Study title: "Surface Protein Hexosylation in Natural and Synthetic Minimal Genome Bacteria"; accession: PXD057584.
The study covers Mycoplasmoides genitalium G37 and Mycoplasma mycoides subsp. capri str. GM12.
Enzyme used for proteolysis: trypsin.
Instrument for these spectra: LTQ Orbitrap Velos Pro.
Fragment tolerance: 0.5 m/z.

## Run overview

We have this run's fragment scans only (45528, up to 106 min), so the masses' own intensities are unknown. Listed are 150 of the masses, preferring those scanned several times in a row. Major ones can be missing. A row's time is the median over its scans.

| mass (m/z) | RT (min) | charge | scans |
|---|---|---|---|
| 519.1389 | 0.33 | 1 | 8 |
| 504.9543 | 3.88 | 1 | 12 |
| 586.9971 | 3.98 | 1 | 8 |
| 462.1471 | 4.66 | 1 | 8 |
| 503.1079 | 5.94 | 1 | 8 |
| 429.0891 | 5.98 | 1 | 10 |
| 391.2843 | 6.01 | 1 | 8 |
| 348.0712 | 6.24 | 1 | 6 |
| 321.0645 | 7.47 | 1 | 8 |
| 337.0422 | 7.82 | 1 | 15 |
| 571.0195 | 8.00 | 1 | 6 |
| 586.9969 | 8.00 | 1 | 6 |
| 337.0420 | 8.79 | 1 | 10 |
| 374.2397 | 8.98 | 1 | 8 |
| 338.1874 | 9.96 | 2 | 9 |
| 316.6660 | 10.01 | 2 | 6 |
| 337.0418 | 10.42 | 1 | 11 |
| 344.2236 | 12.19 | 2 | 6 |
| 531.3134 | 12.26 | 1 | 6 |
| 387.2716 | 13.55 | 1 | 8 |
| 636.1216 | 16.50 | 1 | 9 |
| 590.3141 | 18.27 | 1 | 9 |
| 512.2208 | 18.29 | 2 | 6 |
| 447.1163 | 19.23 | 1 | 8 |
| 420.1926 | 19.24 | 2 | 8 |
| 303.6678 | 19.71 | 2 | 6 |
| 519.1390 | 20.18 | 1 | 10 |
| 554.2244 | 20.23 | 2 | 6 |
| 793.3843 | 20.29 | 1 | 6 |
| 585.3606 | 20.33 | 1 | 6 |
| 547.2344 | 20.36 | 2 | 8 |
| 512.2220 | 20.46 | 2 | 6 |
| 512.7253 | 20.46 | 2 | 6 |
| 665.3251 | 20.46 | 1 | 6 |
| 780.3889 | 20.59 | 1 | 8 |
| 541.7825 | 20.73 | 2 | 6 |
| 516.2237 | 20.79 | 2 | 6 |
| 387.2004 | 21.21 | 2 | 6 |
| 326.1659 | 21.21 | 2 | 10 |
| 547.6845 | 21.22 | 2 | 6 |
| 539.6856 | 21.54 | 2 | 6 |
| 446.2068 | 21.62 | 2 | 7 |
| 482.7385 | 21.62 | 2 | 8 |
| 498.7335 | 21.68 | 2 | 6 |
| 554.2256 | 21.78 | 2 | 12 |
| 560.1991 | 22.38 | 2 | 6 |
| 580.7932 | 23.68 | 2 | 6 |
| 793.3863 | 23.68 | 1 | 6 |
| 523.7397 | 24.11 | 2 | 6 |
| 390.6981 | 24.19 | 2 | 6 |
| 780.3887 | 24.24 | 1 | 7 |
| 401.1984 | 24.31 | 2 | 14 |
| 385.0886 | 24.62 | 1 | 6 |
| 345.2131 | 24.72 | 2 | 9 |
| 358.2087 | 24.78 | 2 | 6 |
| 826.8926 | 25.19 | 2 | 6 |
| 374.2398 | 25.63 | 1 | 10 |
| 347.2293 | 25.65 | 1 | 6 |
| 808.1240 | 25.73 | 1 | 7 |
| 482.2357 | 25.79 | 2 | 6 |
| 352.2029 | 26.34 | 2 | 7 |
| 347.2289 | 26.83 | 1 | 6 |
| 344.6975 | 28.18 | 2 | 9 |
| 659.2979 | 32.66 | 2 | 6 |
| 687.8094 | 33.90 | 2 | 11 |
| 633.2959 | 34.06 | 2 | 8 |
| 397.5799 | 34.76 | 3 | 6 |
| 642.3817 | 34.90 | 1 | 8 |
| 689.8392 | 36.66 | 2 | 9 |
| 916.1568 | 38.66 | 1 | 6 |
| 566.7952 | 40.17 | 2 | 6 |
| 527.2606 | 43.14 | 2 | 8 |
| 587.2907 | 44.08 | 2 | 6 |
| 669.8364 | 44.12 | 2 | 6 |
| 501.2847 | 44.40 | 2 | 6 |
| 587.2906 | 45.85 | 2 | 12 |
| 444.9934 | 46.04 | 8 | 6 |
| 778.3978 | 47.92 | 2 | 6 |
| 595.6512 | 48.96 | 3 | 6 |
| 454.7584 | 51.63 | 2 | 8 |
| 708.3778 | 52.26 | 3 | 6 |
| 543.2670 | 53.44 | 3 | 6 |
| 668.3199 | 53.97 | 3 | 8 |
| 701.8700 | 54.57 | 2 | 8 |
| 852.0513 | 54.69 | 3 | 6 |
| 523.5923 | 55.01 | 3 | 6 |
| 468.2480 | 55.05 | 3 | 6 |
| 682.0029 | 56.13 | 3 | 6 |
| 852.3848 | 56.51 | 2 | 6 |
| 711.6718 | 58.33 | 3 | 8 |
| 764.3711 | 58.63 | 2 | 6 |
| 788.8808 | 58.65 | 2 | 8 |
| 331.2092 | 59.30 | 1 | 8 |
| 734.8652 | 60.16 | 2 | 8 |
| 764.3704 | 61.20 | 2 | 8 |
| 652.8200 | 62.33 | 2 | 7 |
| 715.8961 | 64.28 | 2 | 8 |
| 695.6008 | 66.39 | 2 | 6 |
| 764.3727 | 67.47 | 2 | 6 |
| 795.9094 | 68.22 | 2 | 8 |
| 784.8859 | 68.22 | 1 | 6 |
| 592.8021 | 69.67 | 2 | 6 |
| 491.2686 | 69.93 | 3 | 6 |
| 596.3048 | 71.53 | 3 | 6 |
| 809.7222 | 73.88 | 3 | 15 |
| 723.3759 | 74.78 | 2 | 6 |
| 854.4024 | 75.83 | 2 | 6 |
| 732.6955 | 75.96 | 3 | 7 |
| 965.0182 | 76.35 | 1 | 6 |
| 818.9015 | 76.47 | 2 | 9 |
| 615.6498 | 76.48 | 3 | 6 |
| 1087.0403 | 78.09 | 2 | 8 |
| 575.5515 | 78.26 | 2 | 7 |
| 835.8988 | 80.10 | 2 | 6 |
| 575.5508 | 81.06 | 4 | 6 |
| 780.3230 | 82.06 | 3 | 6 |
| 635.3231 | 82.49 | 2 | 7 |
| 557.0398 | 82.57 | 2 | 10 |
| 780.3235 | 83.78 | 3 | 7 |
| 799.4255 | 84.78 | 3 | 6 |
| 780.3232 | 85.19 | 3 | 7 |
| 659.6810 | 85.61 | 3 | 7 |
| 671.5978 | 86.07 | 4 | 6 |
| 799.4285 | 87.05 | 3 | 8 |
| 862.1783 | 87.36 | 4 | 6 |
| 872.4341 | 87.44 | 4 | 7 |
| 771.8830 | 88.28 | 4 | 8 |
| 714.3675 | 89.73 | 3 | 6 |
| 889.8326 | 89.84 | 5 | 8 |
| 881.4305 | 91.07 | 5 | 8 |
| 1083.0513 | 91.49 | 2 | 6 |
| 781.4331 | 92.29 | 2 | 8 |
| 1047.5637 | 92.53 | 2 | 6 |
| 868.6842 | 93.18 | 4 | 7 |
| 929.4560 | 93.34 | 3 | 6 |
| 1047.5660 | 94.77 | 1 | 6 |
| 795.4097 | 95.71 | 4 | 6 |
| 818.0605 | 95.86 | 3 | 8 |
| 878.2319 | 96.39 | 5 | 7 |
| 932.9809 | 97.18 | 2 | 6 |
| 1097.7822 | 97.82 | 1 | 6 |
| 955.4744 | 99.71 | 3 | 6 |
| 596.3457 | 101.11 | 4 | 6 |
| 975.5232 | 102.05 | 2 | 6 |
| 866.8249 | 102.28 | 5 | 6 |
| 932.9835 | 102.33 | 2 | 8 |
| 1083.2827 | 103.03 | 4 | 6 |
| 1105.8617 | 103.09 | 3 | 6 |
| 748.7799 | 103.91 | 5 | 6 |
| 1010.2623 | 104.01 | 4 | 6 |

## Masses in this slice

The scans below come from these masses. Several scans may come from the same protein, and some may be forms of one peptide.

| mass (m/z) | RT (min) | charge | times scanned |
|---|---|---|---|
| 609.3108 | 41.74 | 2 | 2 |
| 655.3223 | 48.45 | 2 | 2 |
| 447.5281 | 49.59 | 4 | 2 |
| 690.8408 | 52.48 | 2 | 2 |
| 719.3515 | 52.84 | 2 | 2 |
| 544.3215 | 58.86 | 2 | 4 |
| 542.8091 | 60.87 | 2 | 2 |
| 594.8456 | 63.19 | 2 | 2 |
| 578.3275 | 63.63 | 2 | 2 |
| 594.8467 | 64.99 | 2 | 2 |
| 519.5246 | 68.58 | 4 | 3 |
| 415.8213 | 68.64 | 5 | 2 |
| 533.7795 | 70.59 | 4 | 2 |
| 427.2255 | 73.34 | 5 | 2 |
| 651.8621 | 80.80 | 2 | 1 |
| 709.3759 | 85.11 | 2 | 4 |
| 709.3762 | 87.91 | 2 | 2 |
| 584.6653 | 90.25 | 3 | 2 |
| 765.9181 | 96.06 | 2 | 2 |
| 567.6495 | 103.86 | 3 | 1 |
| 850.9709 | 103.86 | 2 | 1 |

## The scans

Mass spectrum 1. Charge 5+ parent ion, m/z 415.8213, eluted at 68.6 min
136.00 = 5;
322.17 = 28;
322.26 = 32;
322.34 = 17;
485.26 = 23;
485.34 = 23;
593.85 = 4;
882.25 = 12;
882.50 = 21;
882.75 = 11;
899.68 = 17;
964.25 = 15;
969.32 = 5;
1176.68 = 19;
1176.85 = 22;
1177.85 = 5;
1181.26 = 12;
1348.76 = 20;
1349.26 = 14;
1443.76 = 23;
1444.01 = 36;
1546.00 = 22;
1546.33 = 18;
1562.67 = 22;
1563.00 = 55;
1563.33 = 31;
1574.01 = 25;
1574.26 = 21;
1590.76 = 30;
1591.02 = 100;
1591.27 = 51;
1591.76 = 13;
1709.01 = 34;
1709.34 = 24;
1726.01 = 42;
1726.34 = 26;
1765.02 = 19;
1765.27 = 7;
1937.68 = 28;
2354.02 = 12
Fragment assignments:
322.26  y2+ +FR
485.34  y3+ +Y
1176.85  y8+
969.32  y14++
899.68  b7+
1444.01  b11+
1591.02  b12+ +F
882.50  b7-NH3+
136.00  Imm-Y
1177.85  y8+ isotope
Call: HKPFFNKYRPQFYFR (fairly confident)

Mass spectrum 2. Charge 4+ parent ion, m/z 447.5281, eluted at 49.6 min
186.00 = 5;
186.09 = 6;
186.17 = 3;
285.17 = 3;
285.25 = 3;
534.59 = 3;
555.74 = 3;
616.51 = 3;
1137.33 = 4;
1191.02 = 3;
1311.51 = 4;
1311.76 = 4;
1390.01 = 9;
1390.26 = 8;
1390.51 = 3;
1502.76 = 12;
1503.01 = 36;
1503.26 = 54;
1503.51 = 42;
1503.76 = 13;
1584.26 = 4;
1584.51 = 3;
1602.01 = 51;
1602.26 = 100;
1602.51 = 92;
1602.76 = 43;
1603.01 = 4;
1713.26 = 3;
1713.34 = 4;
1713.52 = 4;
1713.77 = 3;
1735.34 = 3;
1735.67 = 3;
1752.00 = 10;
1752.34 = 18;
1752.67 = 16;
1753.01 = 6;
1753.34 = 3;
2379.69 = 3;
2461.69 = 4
Fragment assignments:
1390.01  y13+
1503.26  y14+ +L
1602.26  y15+ +V
186.09  b2+ +GQ
285.17  b3+ +V
Call: GQVLAKPGTIKPHTVLK (fairly confident)

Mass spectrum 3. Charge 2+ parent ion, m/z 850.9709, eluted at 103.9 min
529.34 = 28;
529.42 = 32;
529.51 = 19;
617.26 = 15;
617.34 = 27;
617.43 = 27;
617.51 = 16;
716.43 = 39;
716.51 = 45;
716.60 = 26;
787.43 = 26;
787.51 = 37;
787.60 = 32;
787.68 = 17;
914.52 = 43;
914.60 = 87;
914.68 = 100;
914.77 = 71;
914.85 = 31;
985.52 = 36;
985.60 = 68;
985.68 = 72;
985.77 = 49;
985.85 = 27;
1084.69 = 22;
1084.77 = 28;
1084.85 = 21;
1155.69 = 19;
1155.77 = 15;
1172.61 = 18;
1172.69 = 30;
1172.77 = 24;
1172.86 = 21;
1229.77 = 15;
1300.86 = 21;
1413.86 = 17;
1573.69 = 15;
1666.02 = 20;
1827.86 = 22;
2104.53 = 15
Fragment assignments:
529.42  y5+
914.68  y9+
985.68  y10+ +A
1084.77  y11+ +V
1155.77  y12+ +A
617.34  b5+
716.51  b6+ +V
787.51  b7+ +A
1172.69  b11+
1229.77  b12+ +G
1300.86  b13+ +A
1413.86  b14+ +L
Call: [Carbamidomethyl]-LLDFAVAGDNVGALLR (leaning); or LLD[Carbamidomethyl]FAVAGDNVGALLR (doubtful)
The peaks do not settle the modification site.

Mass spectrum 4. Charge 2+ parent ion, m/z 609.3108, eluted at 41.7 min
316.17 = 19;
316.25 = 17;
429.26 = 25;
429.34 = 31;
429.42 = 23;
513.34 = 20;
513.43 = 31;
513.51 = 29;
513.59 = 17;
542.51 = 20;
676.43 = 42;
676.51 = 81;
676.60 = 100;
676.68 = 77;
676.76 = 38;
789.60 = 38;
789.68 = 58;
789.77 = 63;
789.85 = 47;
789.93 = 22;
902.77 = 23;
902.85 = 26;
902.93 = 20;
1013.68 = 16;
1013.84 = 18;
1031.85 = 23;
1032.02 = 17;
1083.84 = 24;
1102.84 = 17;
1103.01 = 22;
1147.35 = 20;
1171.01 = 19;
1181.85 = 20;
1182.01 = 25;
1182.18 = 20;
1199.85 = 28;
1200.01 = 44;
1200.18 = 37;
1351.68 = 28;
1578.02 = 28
Fragment assignments:
513.43  y5+
676.60  y6+ +Y
789.77  y7+ +I
902.85  y8+ +L
1031.85  y9+ +E
1103.01  y10+ +A
316.17  b3+ +DAE
429.34  b4+ +L
542.51  b5+ +I
1013.84  y9-H2O+
Call: DAELIYGHTAK (fairly confident)

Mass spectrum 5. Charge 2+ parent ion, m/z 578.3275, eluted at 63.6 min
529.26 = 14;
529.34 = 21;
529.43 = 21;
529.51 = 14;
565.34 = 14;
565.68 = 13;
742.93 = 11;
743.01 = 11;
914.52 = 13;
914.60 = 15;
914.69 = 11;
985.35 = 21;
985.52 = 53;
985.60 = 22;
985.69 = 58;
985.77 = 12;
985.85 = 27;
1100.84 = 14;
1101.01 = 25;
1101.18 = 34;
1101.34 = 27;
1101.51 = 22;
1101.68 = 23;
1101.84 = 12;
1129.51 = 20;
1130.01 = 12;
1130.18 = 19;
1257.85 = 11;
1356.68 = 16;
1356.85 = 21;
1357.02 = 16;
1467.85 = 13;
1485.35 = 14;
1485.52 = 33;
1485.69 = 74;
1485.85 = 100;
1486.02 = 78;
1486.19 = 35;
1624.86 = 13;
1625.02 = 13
Fragment assignments:
529.34  y5+
914.60  y9+
985.69  y10+ +A
Call: AVAGDNVGALLR (leaning)

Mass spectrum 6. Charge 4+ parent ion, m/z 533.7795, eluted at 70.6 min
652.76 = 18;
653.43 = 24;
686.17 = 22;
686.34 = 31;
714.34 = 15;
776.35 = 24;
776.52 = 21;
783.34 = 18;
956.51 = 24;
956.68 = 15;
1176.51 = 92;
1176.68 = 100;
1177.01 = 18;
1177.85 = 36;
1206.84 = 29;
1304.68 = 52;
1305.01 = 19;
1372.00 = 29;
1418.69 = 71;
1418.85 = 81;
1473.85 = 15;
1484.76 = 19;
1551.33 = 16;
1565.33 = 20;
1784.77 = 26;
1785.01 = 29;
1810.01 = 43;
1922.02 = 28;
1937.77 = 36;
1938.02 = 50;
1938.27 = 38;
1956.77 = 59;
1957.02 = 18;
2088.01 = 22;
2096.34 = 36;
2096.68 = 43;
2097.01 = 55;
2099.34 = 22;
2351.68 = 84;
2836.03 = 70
Fragment assignments:
1176.68  y8+
1304.68  y9+ +K
652.76  y9++
1418.85  y10+ +N
783.34  y11++ +F
1810.01  y13+ +PF
1938.02  y14+ +K
714.34  b5+
956.51  b7+ +NK
Call: [Carbamidomethyl]-HKPFFNKYRPQFYFR (leaning); or H[Carbamidomethyl]KPFFNKYRPQFYFR (doubtful)
The peaks do not settle the modification site.

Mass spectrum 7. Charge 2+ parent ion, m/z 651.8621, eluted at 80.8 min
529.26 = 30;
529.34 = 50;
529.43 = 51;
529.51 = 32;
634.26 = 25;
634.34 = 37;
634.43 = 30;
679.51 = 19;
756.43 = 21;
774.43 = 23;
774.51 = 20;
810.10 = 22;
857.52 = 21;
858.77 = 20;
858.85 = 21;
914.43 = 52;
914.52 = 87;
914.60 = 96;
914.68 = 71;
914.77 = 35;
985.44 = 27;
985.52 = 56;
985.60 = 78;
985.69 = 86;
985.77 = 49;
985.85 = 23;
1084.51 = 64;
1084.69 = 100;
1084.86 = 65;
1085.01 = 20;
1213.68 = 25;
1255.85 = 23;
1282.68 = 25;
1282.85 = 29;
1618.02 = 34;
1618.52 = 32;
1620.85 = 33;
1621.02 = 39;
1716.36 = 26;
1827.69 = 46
Fragment assignments:
529.43  y5+
857.52  y8+ +DNV
914.60  y9+ +G
985.69  y10+ +A
1084.69  y11+ +V
774.43  b8+
756.43  b8-H2O+
Call: FAVAGDNVGALLR (fairly confident)

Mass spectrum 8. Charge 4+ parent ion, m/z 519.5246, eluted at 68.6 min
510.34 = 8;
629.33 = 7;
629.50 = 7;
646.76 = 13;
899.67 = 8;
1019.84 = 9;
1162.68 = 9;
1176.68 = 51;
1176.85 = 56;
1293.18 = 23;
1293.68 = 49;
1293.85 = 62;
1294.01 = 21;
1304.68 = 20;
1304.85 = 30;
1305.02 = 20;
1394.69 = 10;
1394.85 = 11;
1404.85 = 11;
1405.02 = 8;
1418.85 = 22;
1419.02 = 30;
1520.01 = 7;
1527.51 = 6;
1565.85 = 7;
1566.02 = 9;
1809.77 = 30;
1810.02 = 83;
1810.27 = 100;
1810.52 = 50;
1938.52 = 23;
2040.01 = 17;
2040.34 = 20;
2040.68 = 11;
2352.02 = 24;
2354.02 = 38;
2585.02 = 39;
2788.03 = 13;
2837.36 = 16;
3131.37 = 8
Fragment assignments:
1176.85  y8+
1304.85  y9+ +K
1419.02  y10+ +N
1566.02  y11+ +F
1810.27  y13+ +PF
646.76  y14+++ +K
510.34  b4+
899.67  b7+ +FNK
629.33  a5+
Call: HKPFFNKYRPQFYFR (fairly confident)

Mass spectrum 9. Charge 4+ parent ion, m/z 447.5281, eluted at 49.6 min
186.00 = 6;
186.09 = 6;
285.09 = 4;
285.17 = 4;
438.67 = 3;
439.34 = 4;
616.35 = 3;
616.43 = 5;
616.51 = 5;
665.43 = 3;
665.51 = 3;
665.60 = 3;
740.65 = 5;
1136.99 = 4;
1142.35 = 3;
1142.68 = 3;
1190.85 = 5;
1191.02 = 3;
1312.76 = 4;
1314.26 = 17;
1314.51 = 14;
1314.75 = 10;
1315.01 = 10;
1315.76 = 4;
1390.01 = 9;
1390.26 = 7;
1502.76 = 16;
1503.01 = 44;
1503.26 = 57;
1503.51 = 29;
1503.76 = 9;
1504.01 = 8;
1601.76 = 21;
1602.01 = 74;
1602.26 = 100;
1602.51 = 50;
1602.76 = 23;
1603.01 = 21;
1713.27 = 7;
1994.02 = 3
The same precursor as scan 2 and at about the same time. Shared peaks include that scan's b2+, b3+, y13+, y14+ and y15+.
Fragment assignments:
1390.01  y13+
1503.26  y14+ +L
1602.26  y15+ +V
186.00  b2+ +GQ
285.09  b3+ +V
1713.27  y16-NH3+
Call: GQVLAKPGTIKPHTVLK (fairly confident)

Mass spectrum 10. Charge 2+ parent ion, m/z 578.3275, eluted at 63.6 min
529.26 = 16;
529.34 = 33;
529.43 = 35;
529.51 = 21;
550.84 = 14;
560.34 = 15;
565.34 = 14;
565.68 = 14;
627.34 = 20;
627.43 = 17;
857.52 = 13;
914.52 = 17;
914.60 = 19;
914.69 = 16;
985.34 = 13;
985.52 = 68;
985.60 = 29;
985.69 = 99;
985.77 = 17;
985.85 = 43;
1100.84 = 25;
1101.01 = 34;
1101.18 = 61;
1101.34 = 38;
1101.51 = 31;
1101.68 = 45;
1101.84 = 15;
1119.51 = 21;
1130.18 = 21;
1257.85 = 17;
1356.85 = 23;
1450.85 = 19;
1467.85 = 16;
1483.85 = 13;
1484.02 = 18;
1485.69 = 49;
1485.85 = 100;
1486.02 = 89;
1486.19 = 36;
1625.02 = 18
Against scan 7, this peptide measures about 147.07 Da lighter. Recurring here: scan 7's y5+, y8+, y9+ and y10+. Moved by the same mass: scan 7's b8+ to 627.34 (b7+ here).
Fragment assignments:
529.43  y5+
857.52  y8+ +DNV
914.60  y9+ +G
985.69  y10+ +A
627.34  b7+
Call: AVAGDNVGALLR (leaning)

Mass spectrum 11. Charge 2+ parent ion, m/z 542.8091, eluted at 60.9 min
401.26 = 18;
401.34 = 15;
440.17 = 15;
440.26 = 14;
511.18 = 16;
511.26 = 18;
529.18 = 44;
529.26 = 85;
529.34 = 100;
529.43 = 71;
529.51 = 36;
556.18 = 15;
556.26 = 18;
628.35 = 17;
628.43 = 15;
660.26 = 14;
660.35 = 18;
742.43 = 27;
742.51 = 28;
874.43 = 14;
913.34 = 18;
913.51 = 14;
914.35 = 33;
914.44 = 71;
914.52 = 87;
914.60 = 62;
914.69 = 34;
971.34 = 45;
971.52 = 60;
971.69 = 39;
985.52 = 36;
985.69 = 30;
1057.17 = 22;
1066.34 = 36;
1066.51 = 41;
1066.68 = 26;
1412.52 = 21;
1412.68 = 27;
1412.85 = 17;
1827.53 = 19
Against scan 7, this peptide measures about 218.11 Da lighter. The peaks in common include scan 7's y5+, y9+ and y10+. Shifted by that mass: that scan's b8+ to 556.26 (b6+ here).
Fragment assignments:
401.26  y3+ +LLR
529.34  y5+ +GA
628.35  y6+ +V
742.51  y7+ +N
914.52  y9+ +GD
985.52  y10+ +A
556.26  b6+
511.26  y5-H2O+
440.17  b5-NH3+
Call: VAGDNVGALLR (confident)

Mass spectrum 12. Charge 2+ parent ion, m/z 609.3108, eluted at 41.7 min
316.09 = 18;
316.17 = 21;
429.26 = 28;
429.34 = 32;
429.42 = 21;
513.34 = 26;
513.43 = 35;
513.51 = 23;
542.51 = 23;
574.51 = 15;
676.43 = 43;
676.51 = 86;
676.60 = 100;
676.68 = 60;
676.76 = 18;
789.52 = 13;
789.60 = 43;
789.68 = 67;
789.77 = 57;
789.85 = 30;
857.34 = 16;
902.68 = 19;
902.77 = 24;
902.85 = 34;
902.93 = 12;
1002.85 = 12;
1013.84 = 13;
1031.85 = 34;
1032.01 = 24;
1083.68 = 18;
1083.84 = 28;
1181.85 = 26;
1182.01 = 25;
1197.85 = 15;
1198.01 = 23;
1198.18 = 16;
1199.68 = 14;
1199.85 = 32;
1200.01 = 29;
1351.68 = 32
Same precursor as scan 4 and at about the same time. Shared peaks include that scan's b3+, b4+, b5+, y5+, y6+, y7+, y8+ and y9+.
Fragment assignments:
513.43  y5+
676.60  y6+ +Y
789.68  y7+ +I
902.85  y8+ +L
1031.85  y9+ +E
316.17  b3+ +DAE
429.34  b4+ +L
542.51  b5+ +I
1013.84  y9-H2O+
Call: DAELIYGHTAK (fairly confident)

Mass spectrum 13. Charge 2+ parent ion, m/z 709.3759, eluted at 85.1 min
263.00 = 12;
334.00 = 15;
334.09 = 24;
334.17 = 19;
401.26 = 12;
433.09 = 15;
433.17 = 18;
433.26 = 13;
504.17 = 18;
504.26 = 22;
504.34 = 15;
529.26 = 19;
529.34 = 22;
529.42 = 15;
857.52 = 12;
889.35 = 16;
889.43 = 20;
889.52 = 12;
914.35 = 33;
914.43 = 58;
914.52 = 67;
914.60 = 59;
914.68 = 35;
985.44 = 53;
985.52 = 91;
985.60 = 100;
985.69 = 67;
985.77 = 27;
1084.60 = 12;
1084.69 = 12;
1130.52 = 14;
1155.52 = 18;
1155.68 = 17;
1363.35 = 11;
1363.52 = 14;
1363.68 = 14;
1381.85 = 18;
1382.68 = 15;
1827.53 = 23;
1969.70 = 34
Relative to scan 7, the neutral mass is about 115.03 Da heavier. Shared peaks include scan 7's y5+, y8+, y9+, y10+ and y11+. Moved by the same mass: scan 7's b8+ to 889.43 (b9+ here).
Fragment assignments:
401.26  y3+ +LLR
529.34  y5+ +GA
857.52  y8+ +DNV
914.52  y9+ +G
985.60  y10+ +A
1084.69  y11+ +V
1155.52  y12+ +A
263.00  b2+ +DF
334.09  b3+ +A
433.17  b4+ +V
504.26  b5+ +A
889.43  b9+
1130.52  b12+ +GAL
Call: DFAVAGDNVGALLR (confident)

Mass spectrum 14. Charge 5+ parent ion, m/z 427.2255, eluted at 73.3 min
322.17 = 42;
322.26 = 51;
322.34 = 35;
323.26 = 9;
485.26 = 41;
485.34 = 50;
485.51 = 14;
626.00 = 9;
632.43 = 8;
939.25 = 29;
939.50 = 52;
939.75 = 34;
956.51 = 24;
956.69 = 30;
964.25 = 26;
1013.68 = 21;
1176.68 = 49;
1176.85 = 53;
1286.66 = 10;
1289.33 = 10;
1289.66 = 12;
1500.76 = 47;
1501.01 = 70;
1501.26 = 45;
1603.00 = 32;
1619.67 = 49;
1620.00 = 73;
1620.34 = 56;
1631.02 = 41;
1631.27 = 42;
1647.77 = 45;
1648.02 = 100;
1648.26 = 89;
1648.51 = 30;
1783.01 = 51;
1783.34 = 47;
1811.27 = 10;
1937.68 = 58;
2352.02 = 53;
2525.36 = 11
Relative to scan 1, this peptide measures about 57.02 Da heavier. The peaks in common include scan 1's y2+, y3+ and y8+. Shifted by that mass: that scan's b7+ to 956.69, b11+ to 1501.01, b12+ to 1648.02.
Fragment assignments:
322.26  y2+ +FR
485.34  y3+ +Y
632.43  y4+ +F
1013.68  y7+ +RPQ
1176.85  y8+ +Y
956.69  b7+
1501.01  b11+
1648.02  b12+ +F
1811.27  b13+ +Y
Call: [Carbamidomethyl]-HKPFFNKYRPQFYFR (leaning); or H[Carbamidomethyl]KPFFNKYRPQFYFR (doubtful)
The peaks do not settle the modification site.

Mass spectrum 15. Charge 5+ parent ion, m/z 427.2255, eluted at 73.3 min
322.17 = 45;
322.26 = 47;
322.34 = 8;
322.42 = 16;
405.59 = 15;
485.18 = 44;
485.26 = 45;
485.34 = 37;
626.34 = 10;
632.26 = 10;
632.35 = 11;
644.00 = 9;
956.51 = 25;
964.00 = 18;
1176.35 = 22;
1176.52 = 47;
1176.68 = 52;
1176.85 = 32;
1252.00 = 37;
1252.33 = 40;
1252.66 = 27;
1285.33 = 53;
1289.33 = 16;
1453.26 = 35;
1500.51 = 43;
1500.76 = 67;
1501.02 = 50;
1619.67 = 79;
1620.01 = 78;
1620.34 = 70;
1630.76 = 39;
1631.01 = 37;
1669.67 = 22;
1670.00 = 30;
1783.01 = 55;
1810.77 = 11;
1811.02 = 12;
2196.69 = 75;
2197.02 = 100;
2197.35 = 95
Fragment assignments:
322.26  y2+ +FR
485.26  y3+ +Y
632.35  y4+ +F
1176.68  y8+
956.51  b7+
1500.76  b11+
1811.02  b13+ +FY
644.00  y9-H2O++
Call: [Carbamidomethyl]-HKPFFNKYRPQFYFR (doubtful); or H[Carbamidomethyl]KPFFNKYRPQFYFR (doubtful)
The peaks do not settle the modification site.

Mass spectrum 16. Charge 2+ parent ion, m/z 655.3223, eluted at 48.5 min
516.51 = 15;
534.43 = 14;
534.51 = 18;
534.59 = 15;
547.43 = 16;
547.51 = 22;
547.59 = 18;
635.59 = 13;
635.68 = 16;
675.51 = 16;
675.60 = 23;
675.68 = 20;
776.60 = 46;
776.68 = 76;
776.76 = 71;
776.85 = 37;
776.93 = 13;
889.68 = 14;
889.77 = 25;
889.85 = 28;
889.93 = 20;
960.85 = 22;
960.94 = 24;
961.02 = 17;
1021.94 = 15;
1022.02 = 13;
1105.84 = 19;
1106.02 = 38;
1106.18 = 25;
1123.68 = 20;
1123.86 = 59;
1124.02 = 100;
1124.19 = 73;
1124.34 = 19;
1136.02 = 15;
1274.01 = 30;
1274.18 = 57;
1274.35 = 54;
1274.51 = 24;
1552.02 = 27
Fragment assignments:
547.51  y5+
675.60  y6+ +Q
776.68  y7+ +T
889.85  y8+ +L
960.94  y9+ +A
1124.02  y10+ +Y
534.51  b5+
635.68  b6+ +T
1021.94  b9+ +QEE
1136.02  b11+ +GG
1105.84  y10-H2O+
516.51  b5-H2O+
Call: SVYALTQEEGGR (confident)

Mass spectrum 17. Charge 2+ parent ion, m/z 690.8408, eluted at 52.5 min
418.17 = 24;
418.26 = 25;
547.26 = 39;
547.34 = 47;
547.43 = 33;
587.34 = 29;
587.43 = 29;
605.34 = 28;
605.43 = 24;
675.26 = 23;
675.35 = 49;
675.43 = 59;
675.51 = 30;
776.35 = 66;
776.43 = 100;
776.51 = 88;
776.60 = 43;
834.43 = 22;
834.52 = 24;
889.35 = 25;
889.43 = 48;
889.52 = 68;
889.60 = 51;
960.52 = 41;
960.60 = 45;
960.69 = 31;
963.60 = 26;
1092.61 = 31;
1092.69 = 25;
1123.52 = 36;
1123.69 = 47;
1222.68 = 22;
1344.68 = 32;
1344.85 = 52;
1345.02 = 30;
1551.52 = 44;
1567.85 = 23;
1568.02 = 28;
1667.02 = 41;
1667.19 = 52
Compared with scan 16, this peptide measures about 71.04 Da heavier. Recurring here: scan 16's y5+, y6+, y7+, y8+, y9+ and y10+. Moved by the same mass: that scan's b5+ to 605.34 (b6+ here), b9+ to 1092.61 (b10+ here).
Fragment assignments:
418.26  y4+
547.34  y5+ +E
675.43  y6+ +Q
776.43  y7+ +T
889.52  y8+ +L
960.60  y9+ +A
1123.69  y10+ +Y
1222.68  y11+ +V
605.34  b6+
834.52  b8+ +TQ
963.60  b9+ +E
1092.61  b10+ +E
587.34  b6-H2O+
Call: ASVYALTQEEGGR (confident)

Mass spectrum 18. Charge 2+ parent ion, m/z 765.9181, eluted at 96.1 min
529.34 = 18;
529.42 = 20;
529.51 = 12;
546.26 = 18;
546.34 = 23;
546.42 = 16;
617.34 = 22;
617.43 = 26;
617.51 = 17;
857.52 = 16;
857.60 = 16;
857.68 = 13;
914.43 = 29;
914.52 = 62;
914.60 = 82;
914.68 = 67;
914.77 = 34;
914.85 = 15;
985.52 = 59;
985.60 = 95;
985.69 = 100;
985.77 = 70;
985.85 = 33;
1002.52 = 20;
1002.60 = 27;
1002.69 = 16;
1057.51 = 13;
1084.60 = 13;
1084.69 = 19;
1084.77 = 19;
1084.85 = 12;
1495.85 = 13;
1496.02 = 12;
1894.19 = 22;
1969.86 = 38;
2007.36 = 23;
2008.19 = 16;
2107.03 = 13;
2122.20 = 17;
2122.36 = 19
Against scan 13, the neutral mass is about 113.08 Da heavier. The peaks in common include scan 13's y5+, y8+, y9+, y10+ and y11+. Moved by the same mass: that scan's b4+ to 546.34 (b5+ here), b5+ to 617.43 (b6+ here), b9+ to 1002.60 (b10+ here).
Fragment assignments:
529.42  y5+
857.60  y8+ +DNV
914.60  y9+ +G
985.69  y10+ +A
1084.77  y11+ +V
546.34  b5+
617.43  b6+ +A
1002.60  b10+
Call: LDFAVAGDNVGALLR (fairly confident)

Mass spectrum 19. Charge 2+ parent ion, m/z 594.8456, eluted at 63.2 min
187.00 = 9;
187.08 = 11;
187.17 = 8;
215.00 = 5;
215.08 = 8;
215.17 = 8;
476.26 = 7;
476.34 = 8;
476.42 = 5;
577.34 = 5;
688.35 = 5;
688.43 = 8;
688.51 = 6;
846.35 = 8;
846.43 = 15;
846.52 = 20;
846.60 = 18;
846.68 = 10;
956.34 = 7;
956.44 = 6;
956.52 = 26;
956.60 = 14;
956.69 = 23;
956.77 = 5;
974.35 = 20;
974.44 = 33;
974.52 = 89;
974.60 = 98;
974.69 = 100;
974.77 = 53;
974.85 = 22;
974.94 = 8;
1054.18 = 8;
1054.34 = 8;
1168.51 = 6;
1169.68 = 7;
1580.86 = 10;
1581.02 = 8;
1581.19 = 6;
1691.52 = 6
Fragment assignments:
476.34  y4+
688.43  y6+ +VI
846.52  y8+ +GT
974.69  y10+ +GA
215.08  b2+ +TI
956.52  y10-H2O+
187.08  a2+
Call: TIGAGTVISIEK (fairly confident)

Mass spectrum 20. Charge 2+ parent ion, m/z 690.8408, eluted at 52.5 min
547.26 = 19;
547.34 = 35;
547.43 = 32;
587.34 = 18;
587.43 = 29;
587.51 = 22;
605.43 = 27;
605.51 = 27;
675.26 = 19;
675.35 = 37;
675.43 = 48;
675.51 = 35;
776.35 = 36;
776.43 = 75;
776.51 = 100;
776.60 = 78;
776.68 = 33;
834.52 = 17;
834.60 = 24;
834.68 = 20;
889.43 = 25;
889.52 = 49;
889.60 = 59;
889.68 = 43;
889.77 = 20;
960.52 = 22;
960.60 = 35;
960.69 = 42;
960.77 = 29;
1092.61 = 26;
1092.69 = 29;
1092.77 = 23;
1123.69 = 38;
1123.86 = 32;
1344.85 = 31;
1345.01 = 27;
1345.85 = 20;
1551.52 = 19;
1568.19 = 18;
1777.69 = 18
Same precursor as scan 17 and at about the same time. The peaks in common include that scan's b8+, b10+, y5+, y6+, y7+, y8+, y9+ and y10+.
Fragment assignments:
547.34  y5+
675.43  y6+ +Q
776.51  y7+ +T
889.60  y8+ +L
960.69  y9+ +A
1123.69  y10+ +Y
605.51  b6+
834.60  b8+ +TQ
1092.69  b10+ +EE
587.43  b6-H2O+
Call: ASVYALTQEEGGR (fairly confident)

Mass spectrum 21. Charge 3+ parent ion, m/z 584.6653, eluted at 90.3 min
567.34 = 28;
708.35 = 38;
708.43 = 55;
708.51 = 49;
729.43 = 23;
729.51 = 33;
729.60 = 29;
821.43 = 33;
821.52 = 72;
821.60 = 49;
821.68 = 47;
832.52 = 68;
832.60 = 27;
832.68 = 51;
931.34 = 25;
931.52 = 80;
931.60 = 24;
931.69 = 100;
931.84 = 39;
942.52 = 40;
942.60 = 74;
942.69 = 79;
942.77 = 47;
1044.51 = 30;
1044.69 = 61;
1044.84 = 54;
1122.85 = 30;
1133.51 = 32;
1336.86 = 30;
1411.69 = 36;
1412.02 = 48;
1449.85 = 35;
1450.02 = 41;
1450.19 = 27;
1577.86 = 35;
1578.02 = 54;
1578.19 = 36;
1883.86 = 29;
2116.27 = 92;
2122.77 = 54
Fragment assignments:
708.43  y5+
821.52  y6+ +I
832.52  b8+
931.69  b9+ +V
1044.69  b10+ +I
1336.86  b12+ +YE
1450.02  b13+ +L
1578.02  b14+ +Q
Call: VHAISPNLVIYELQR (fairly confident)

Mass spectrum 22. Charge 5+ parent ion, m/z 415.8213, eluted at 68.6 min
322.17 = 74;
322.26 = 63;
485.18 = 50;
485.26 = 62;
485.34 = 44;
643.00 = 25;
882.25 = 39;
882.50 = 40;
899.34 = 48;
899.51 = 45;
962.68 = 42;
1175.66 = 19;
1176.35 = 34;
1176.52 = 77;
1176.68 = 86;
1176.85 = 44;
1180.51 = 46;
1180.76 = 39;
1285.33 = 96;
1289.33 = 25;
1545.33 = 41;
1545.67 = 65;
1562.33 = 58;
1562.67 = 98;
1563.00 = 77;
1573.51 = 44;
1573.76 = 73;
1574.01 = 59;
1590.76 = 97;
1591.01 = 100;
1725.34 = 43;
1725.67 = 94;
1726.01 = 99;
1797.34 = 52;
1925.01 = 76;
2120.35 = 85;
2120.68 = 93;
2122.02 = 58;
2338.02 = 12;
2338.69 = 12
The same precursor as scan 1 and at about the same time. The peaks in common include scan 1's b7+, b12+, y2+, y3+ and y8+.
Fragment assignments:
322.17  y2+ +FR
485.26  y3+ +Y
1176.68  y8+
899.34  b7+
1591.01  b12+
Call: HKPFFNKYRPQFYFR (tentative)

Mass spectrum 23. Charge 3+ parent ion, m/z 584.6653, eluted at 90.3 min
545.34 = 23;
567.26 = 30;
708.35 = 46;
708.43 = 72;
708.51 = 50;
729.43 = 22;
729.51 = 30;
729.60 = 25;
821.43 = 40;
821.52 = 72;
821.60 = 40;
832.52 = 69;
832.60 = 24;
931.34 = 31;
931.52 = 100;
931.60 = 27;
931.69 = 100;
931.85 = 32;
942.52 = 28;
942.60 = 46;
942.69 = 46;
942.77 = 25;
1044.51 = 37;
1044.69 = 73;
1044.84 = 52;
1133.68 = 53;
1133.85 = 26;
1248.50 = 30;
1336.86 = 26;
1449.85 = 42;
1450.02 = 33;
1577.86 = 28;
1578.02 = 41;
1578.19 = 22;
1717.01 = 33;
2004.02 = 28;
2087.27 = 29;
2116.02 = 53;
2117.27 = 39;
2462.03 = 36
Same precursor as scan 21 and at about the same time. Shared peaks include scan 21's b8+, b9+, b10+, b12+, b13+, b14+, y5+ and y6+.
Fragment assignments:
545.34  y4+
708.43  y5+ +Y
821.52  y6+ +I
832.52  b8+
931.52  b9+ +V
1044.69  b10+ +I
1336.86  b12+ +YE
1449.85  b13+ +L
1578.02  b14+ +Q
Call: VHAISPNLVIYELQR (confident)

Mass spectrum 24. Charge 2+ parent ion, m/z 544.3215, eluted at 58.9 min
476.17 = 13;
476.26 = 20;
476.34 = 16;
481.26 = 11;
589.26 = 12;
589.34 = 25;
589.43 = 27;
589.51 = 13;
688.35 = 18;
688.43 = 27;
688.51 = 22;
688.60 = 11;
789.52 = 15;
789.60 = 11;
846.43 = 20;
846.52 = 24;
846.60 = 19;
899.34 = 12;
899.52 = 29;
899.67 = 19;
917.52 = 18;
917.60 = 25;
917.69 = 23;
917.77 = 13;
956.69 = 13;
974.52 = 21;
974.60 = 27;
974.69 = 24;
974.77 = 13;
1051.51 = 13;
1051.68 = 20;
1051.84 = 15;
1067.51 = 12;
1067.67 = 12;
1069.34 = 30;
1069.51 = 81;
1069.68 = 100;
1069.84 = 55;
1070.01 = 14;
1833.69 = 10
Against scan 19, this peptide measures about 101.05 Da lighter. Shared peaks include that scan's y4+, y6+, y8+ and y10+.
Fragment assignments:
476.26  y4+
589.43  y5+ +I
688.43  y6+ +V
789.52  y7+ +T
846.52  y8+ +G
917.60  y9+ +A
974.60  y10+ +G
899.52  y9-H2O+
481.26  b6-H2O+
Call: IGAGTVISIEK (confident)

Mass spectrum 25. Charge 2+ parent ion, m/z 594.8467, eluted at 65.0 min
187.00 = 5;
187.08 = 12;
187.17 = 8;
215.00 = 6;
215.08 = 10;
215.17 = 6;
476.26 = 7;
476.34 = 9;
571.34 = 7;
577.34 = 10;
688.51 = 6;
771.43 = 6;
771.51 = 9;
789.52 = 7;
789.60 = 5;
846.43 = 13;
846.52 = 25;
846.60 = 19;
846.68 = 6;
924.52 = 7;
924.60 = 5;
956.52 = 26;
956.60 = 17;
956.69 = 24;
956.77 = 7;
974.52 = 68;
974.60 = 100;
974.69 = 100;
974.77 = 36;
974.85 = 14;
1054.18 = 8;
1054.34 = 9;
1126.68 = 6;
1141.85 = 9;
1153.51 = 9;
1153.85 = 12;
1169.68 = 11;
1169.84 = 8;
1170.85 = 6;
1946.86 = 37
The same precursor as scan 19, but 2 min later. Shared peaks include that scan's b2+, y4+, y6+, y8+ and y10+.
Fragment assignments:
476.34  y4+
688.51  y6+ +VI
789.52  y7+ +T
846.52  y8+ +G
974.69  y10+ +GA
215.08  b2+ +TI
571.34  y5-H2O+
771.51  y7-H2O+
956.52  y10-H2O+
187.08  a2+
Call: TIGAGTVISIEK (fairly confident)

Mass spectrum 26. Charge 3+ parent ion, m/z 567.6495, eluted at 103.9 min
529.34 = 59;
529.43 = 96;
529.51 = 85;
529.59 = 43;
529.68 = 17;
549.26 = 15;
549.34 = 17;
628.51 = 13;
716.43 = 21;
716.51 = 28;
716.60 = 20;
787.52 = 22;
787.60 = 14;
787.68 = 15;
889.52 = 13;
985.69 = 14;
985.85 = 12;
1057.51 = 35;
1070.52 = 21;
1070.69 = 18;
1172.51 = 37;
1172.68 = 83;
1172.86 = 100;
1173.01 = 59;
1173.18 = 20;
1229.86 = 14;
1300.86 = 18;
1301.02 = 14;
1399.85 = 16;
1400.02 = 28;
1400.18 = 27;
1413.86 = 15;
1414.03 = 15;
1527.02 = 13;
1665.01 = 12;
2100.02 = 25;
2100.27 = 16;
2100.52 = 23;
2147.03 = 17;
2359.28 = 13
Relative to scan 18, the neutral mass is about 170.11 Da heavier. The peaks in common include that scan's y5+ and y10+. Moved by the same mass: scan 18's b5+ to 716.51 (b6+ here), b6+ to 787.52 (b7+ here), b10+ to 1172.86 (b11+ here).
Fragment assignments:
529.43  y5+
628.51  y6+ +V
985.69  y10+
716.51  b6+
787.52  b7+ +A
1172.86  b11+
1229.86  b12+ +G
1300.86  b13+ +A
1413.86  b14+ +L
1527.02  b15+ +L
1399.85  y14-H2O+
Call: [Carbamidomethyl]-LLDFAVAGDNVGALLR (leaning)

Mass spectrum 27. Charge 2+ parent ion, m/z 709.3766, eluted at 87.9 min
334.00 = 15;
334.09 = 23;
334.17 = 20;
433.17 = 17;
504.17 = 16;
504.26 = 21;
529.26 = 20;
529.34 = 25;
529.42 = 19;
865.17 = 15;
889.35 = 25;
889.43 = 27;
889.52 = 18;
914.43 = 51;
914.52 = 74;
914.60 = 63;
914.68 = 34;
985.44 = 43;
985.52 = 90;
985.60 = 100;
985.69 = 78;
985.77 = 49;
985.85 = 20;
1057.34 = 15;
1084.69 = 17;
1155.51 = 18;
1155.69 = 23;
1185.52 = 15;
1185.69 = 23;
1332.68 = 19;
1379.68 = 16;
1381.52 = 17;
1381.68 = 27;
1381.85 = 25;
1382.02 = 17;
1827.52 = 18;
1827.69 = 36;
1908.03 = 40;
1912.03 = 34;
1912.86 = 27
Same precursor as scan 13, but 3 min later. The peaks in common include scan 13's b4+, b5+, b9+, y5+, y9+, y10+, y11+ and y12+.
Fragment assignments:
529.34  y5+
914.52  y9+
985.60  y10+ +A
1084.69  y11+ +V
1155.69  y12+ +A
334.09  b3+ +DFA
433.17  b4+ +V
504.26  b5+ +A
889.43  b9+
Call: DFAVAGDNVGALLR (fairly confident)

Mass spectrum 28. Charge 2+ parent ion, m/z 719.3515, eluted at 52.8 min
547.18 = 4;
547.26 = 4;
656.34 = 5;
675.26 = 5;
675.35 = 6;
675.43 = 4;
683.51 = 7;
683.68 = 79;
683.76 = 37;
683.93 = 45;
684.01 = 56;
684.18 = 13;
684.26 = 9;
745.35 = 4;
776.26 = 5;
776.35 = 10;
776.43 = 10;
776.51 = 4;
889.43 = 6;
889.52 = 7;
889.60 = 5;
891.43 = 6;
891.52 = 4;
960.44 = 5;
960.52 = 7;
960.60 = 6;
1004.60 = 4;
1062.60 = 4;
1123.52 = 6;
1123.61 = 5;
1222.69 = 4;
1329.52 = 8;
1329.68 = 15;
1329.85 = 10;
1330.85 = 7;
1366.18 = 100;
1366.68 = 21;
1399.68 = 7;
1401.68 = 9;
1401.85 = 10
Fragment assignments: -
Call: not identified

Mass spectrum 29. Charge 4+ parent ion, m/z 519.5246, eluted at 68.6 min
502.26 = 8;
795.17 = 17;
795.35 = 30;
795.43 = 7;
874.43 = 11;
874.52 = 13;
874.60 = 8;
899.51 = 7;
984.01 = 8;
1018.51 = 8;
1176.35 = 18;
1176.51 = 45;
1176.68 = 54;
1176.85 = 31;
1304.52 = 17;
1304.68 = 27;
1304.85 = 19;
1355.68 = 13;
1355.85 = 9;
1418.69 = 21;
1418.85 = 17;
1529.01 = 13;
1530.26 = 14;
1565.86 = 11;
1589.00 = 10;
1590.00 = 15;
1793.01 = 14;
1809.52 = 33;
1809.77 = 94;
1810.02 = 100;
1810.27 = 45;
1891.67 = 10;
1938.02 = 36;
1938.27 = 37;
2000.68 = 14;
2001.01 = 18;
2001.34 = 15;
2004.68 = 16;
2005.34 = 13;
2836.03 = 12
Same precursor as scan 8 and at about the same time. Recurring here: that scan's b7+, y8+, y9+, y10+, y11+ and y13+.
Fragment assignments:
1176.68  y8+
1304.68  y9+ +K
1418.69  y10+ +N
1565.86  y11+ +F
1810.02  y13+ +PF
1938.27  y14+ +K
899.51  b7+
1793.01  y13-NH3+
Call: HKPFFNKYRPQFYFR (confident)

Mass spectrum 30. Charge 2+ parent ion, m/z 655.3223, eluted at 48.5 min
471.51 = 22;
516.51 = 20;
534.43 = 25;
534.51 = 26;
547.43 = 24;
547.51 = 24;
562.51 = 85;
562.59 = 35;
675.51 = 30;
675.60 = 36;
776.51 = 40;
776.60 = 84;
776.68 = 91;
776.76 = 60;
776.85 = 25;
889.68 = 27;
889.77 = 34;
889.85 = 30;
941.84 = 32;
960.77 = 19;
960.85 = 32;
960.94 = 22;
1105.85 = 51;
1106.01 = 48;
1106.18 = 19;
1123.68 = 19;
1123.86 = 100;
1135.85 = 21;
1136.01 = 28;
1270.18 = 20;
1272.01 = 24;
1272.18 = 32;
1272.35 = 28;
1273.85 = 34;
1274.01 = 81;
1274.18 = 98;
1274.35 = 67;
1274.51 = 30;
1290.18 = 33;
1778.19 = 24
Same precursor as scan 16 and at about the same time. The peaks in common include scan 16's b5+, b11+, y5+, y6+, y7+, y8+, y9+ and y10+.
Fragment assignments:
547.43  y5+
675.60  y6+ +Q
776.68  y7+ +T
889.77  y8+ +L
960.85  y9+ +A
1123.86  y10+ +Y
562.51  y10++
534.51  b5+
1136.01  b11+
516.51  b5-H2O+
Call: SVYALTQEEGGR (confident)

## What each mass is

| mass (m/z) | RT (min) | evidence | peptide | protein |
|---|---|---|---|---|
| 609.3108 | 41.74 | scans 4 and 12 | DAELIYGHTAK | Phosphomannose isomerase type I family protein (A0AAE2JTF8) |
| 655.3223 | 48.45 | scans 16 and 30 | SVYALTQEEGGR | tuf |
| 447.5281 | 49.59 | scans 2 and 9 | GQVLAKPGTIKPHTVLK | tuf |
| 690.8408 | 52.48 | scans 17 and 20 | ASVYALTQEEGGR | tuf |
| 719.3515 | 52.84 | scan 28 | no label | - |
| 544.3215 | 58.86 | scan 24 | IGAGTVISIEK | tuf |
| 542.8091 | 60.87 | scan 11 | VAGDNVGALLR | tuf |
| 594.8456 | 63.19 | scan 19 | TIGAGTVISIEK | tuf |
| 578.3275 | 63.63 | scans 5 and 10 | AVAGDNVGALLR (uncertain) | tuf, if the peptide is right |
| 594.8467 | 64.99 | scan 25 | TIGAGTVISIEK | tuf |
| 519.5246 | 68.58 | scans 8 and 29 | HKPFFNKYRPQFYFR | tuf |
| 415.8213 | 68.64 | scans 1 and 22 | HKPFFNKYRPQFYFR | tuf |
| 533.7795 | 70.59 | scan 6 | [Carbamidomethyl]-HKPFFNKYRPQFYFR (site uncertain) | tuf |
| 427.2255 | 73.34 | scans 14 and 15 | [Carbamidomethyl]-HKPFFNKYRPQFYFR (site uncertain) | tuf |
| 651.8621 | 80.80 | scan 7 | FAVAGDNVGALLR | tuf |
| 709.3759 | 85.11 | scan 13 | DFAVAGDNVGALLR | tuf |
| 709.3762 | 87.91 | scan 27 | DFAVAGDNVGALLR | tuf |
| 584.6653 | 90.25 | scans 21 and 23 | VHAISPNLVIYELQR | Phosphomannose isomerase type I family protein (A0AAE2JTF8) |
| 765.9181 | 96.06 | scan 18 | LDFAVAGDNVGALLR | tuf |
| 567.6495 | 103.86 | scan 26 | [Carbamidomethyl]-LLDFAVAGDNVGALLR (uncertain) | tuf, if the peptide is right |
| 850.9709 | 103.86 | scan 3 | [Carbamidomethyl]-LLDFAVAGDNVGALLR (uncertain) | tuf, if the peptide is right |

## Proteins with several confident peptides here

- Scans 1, 2, 6, 7, 8, 9, 11, 13, 14, 16, 17, 18, 19, 20, 24, 25, 27, 29 and 30: 10 peptides of Elongation factor Tu (tuf, Q6MU81, Mycoplasma mycoides). These scans cover residues 267-281, 291-335 and 384-395 of its 395 residues. Scans 3, 5, 10, 15, 22 and 26 may belong here too.
- Scans 4, 12, 21 and 23: 2 peptides of Phosphomannose isomerase type I family protein (TS59_0543, A0AAE2JTF8, Mycoplasma mycoides). These scans cover residues 78-88 and 124-138 of its 264 residues.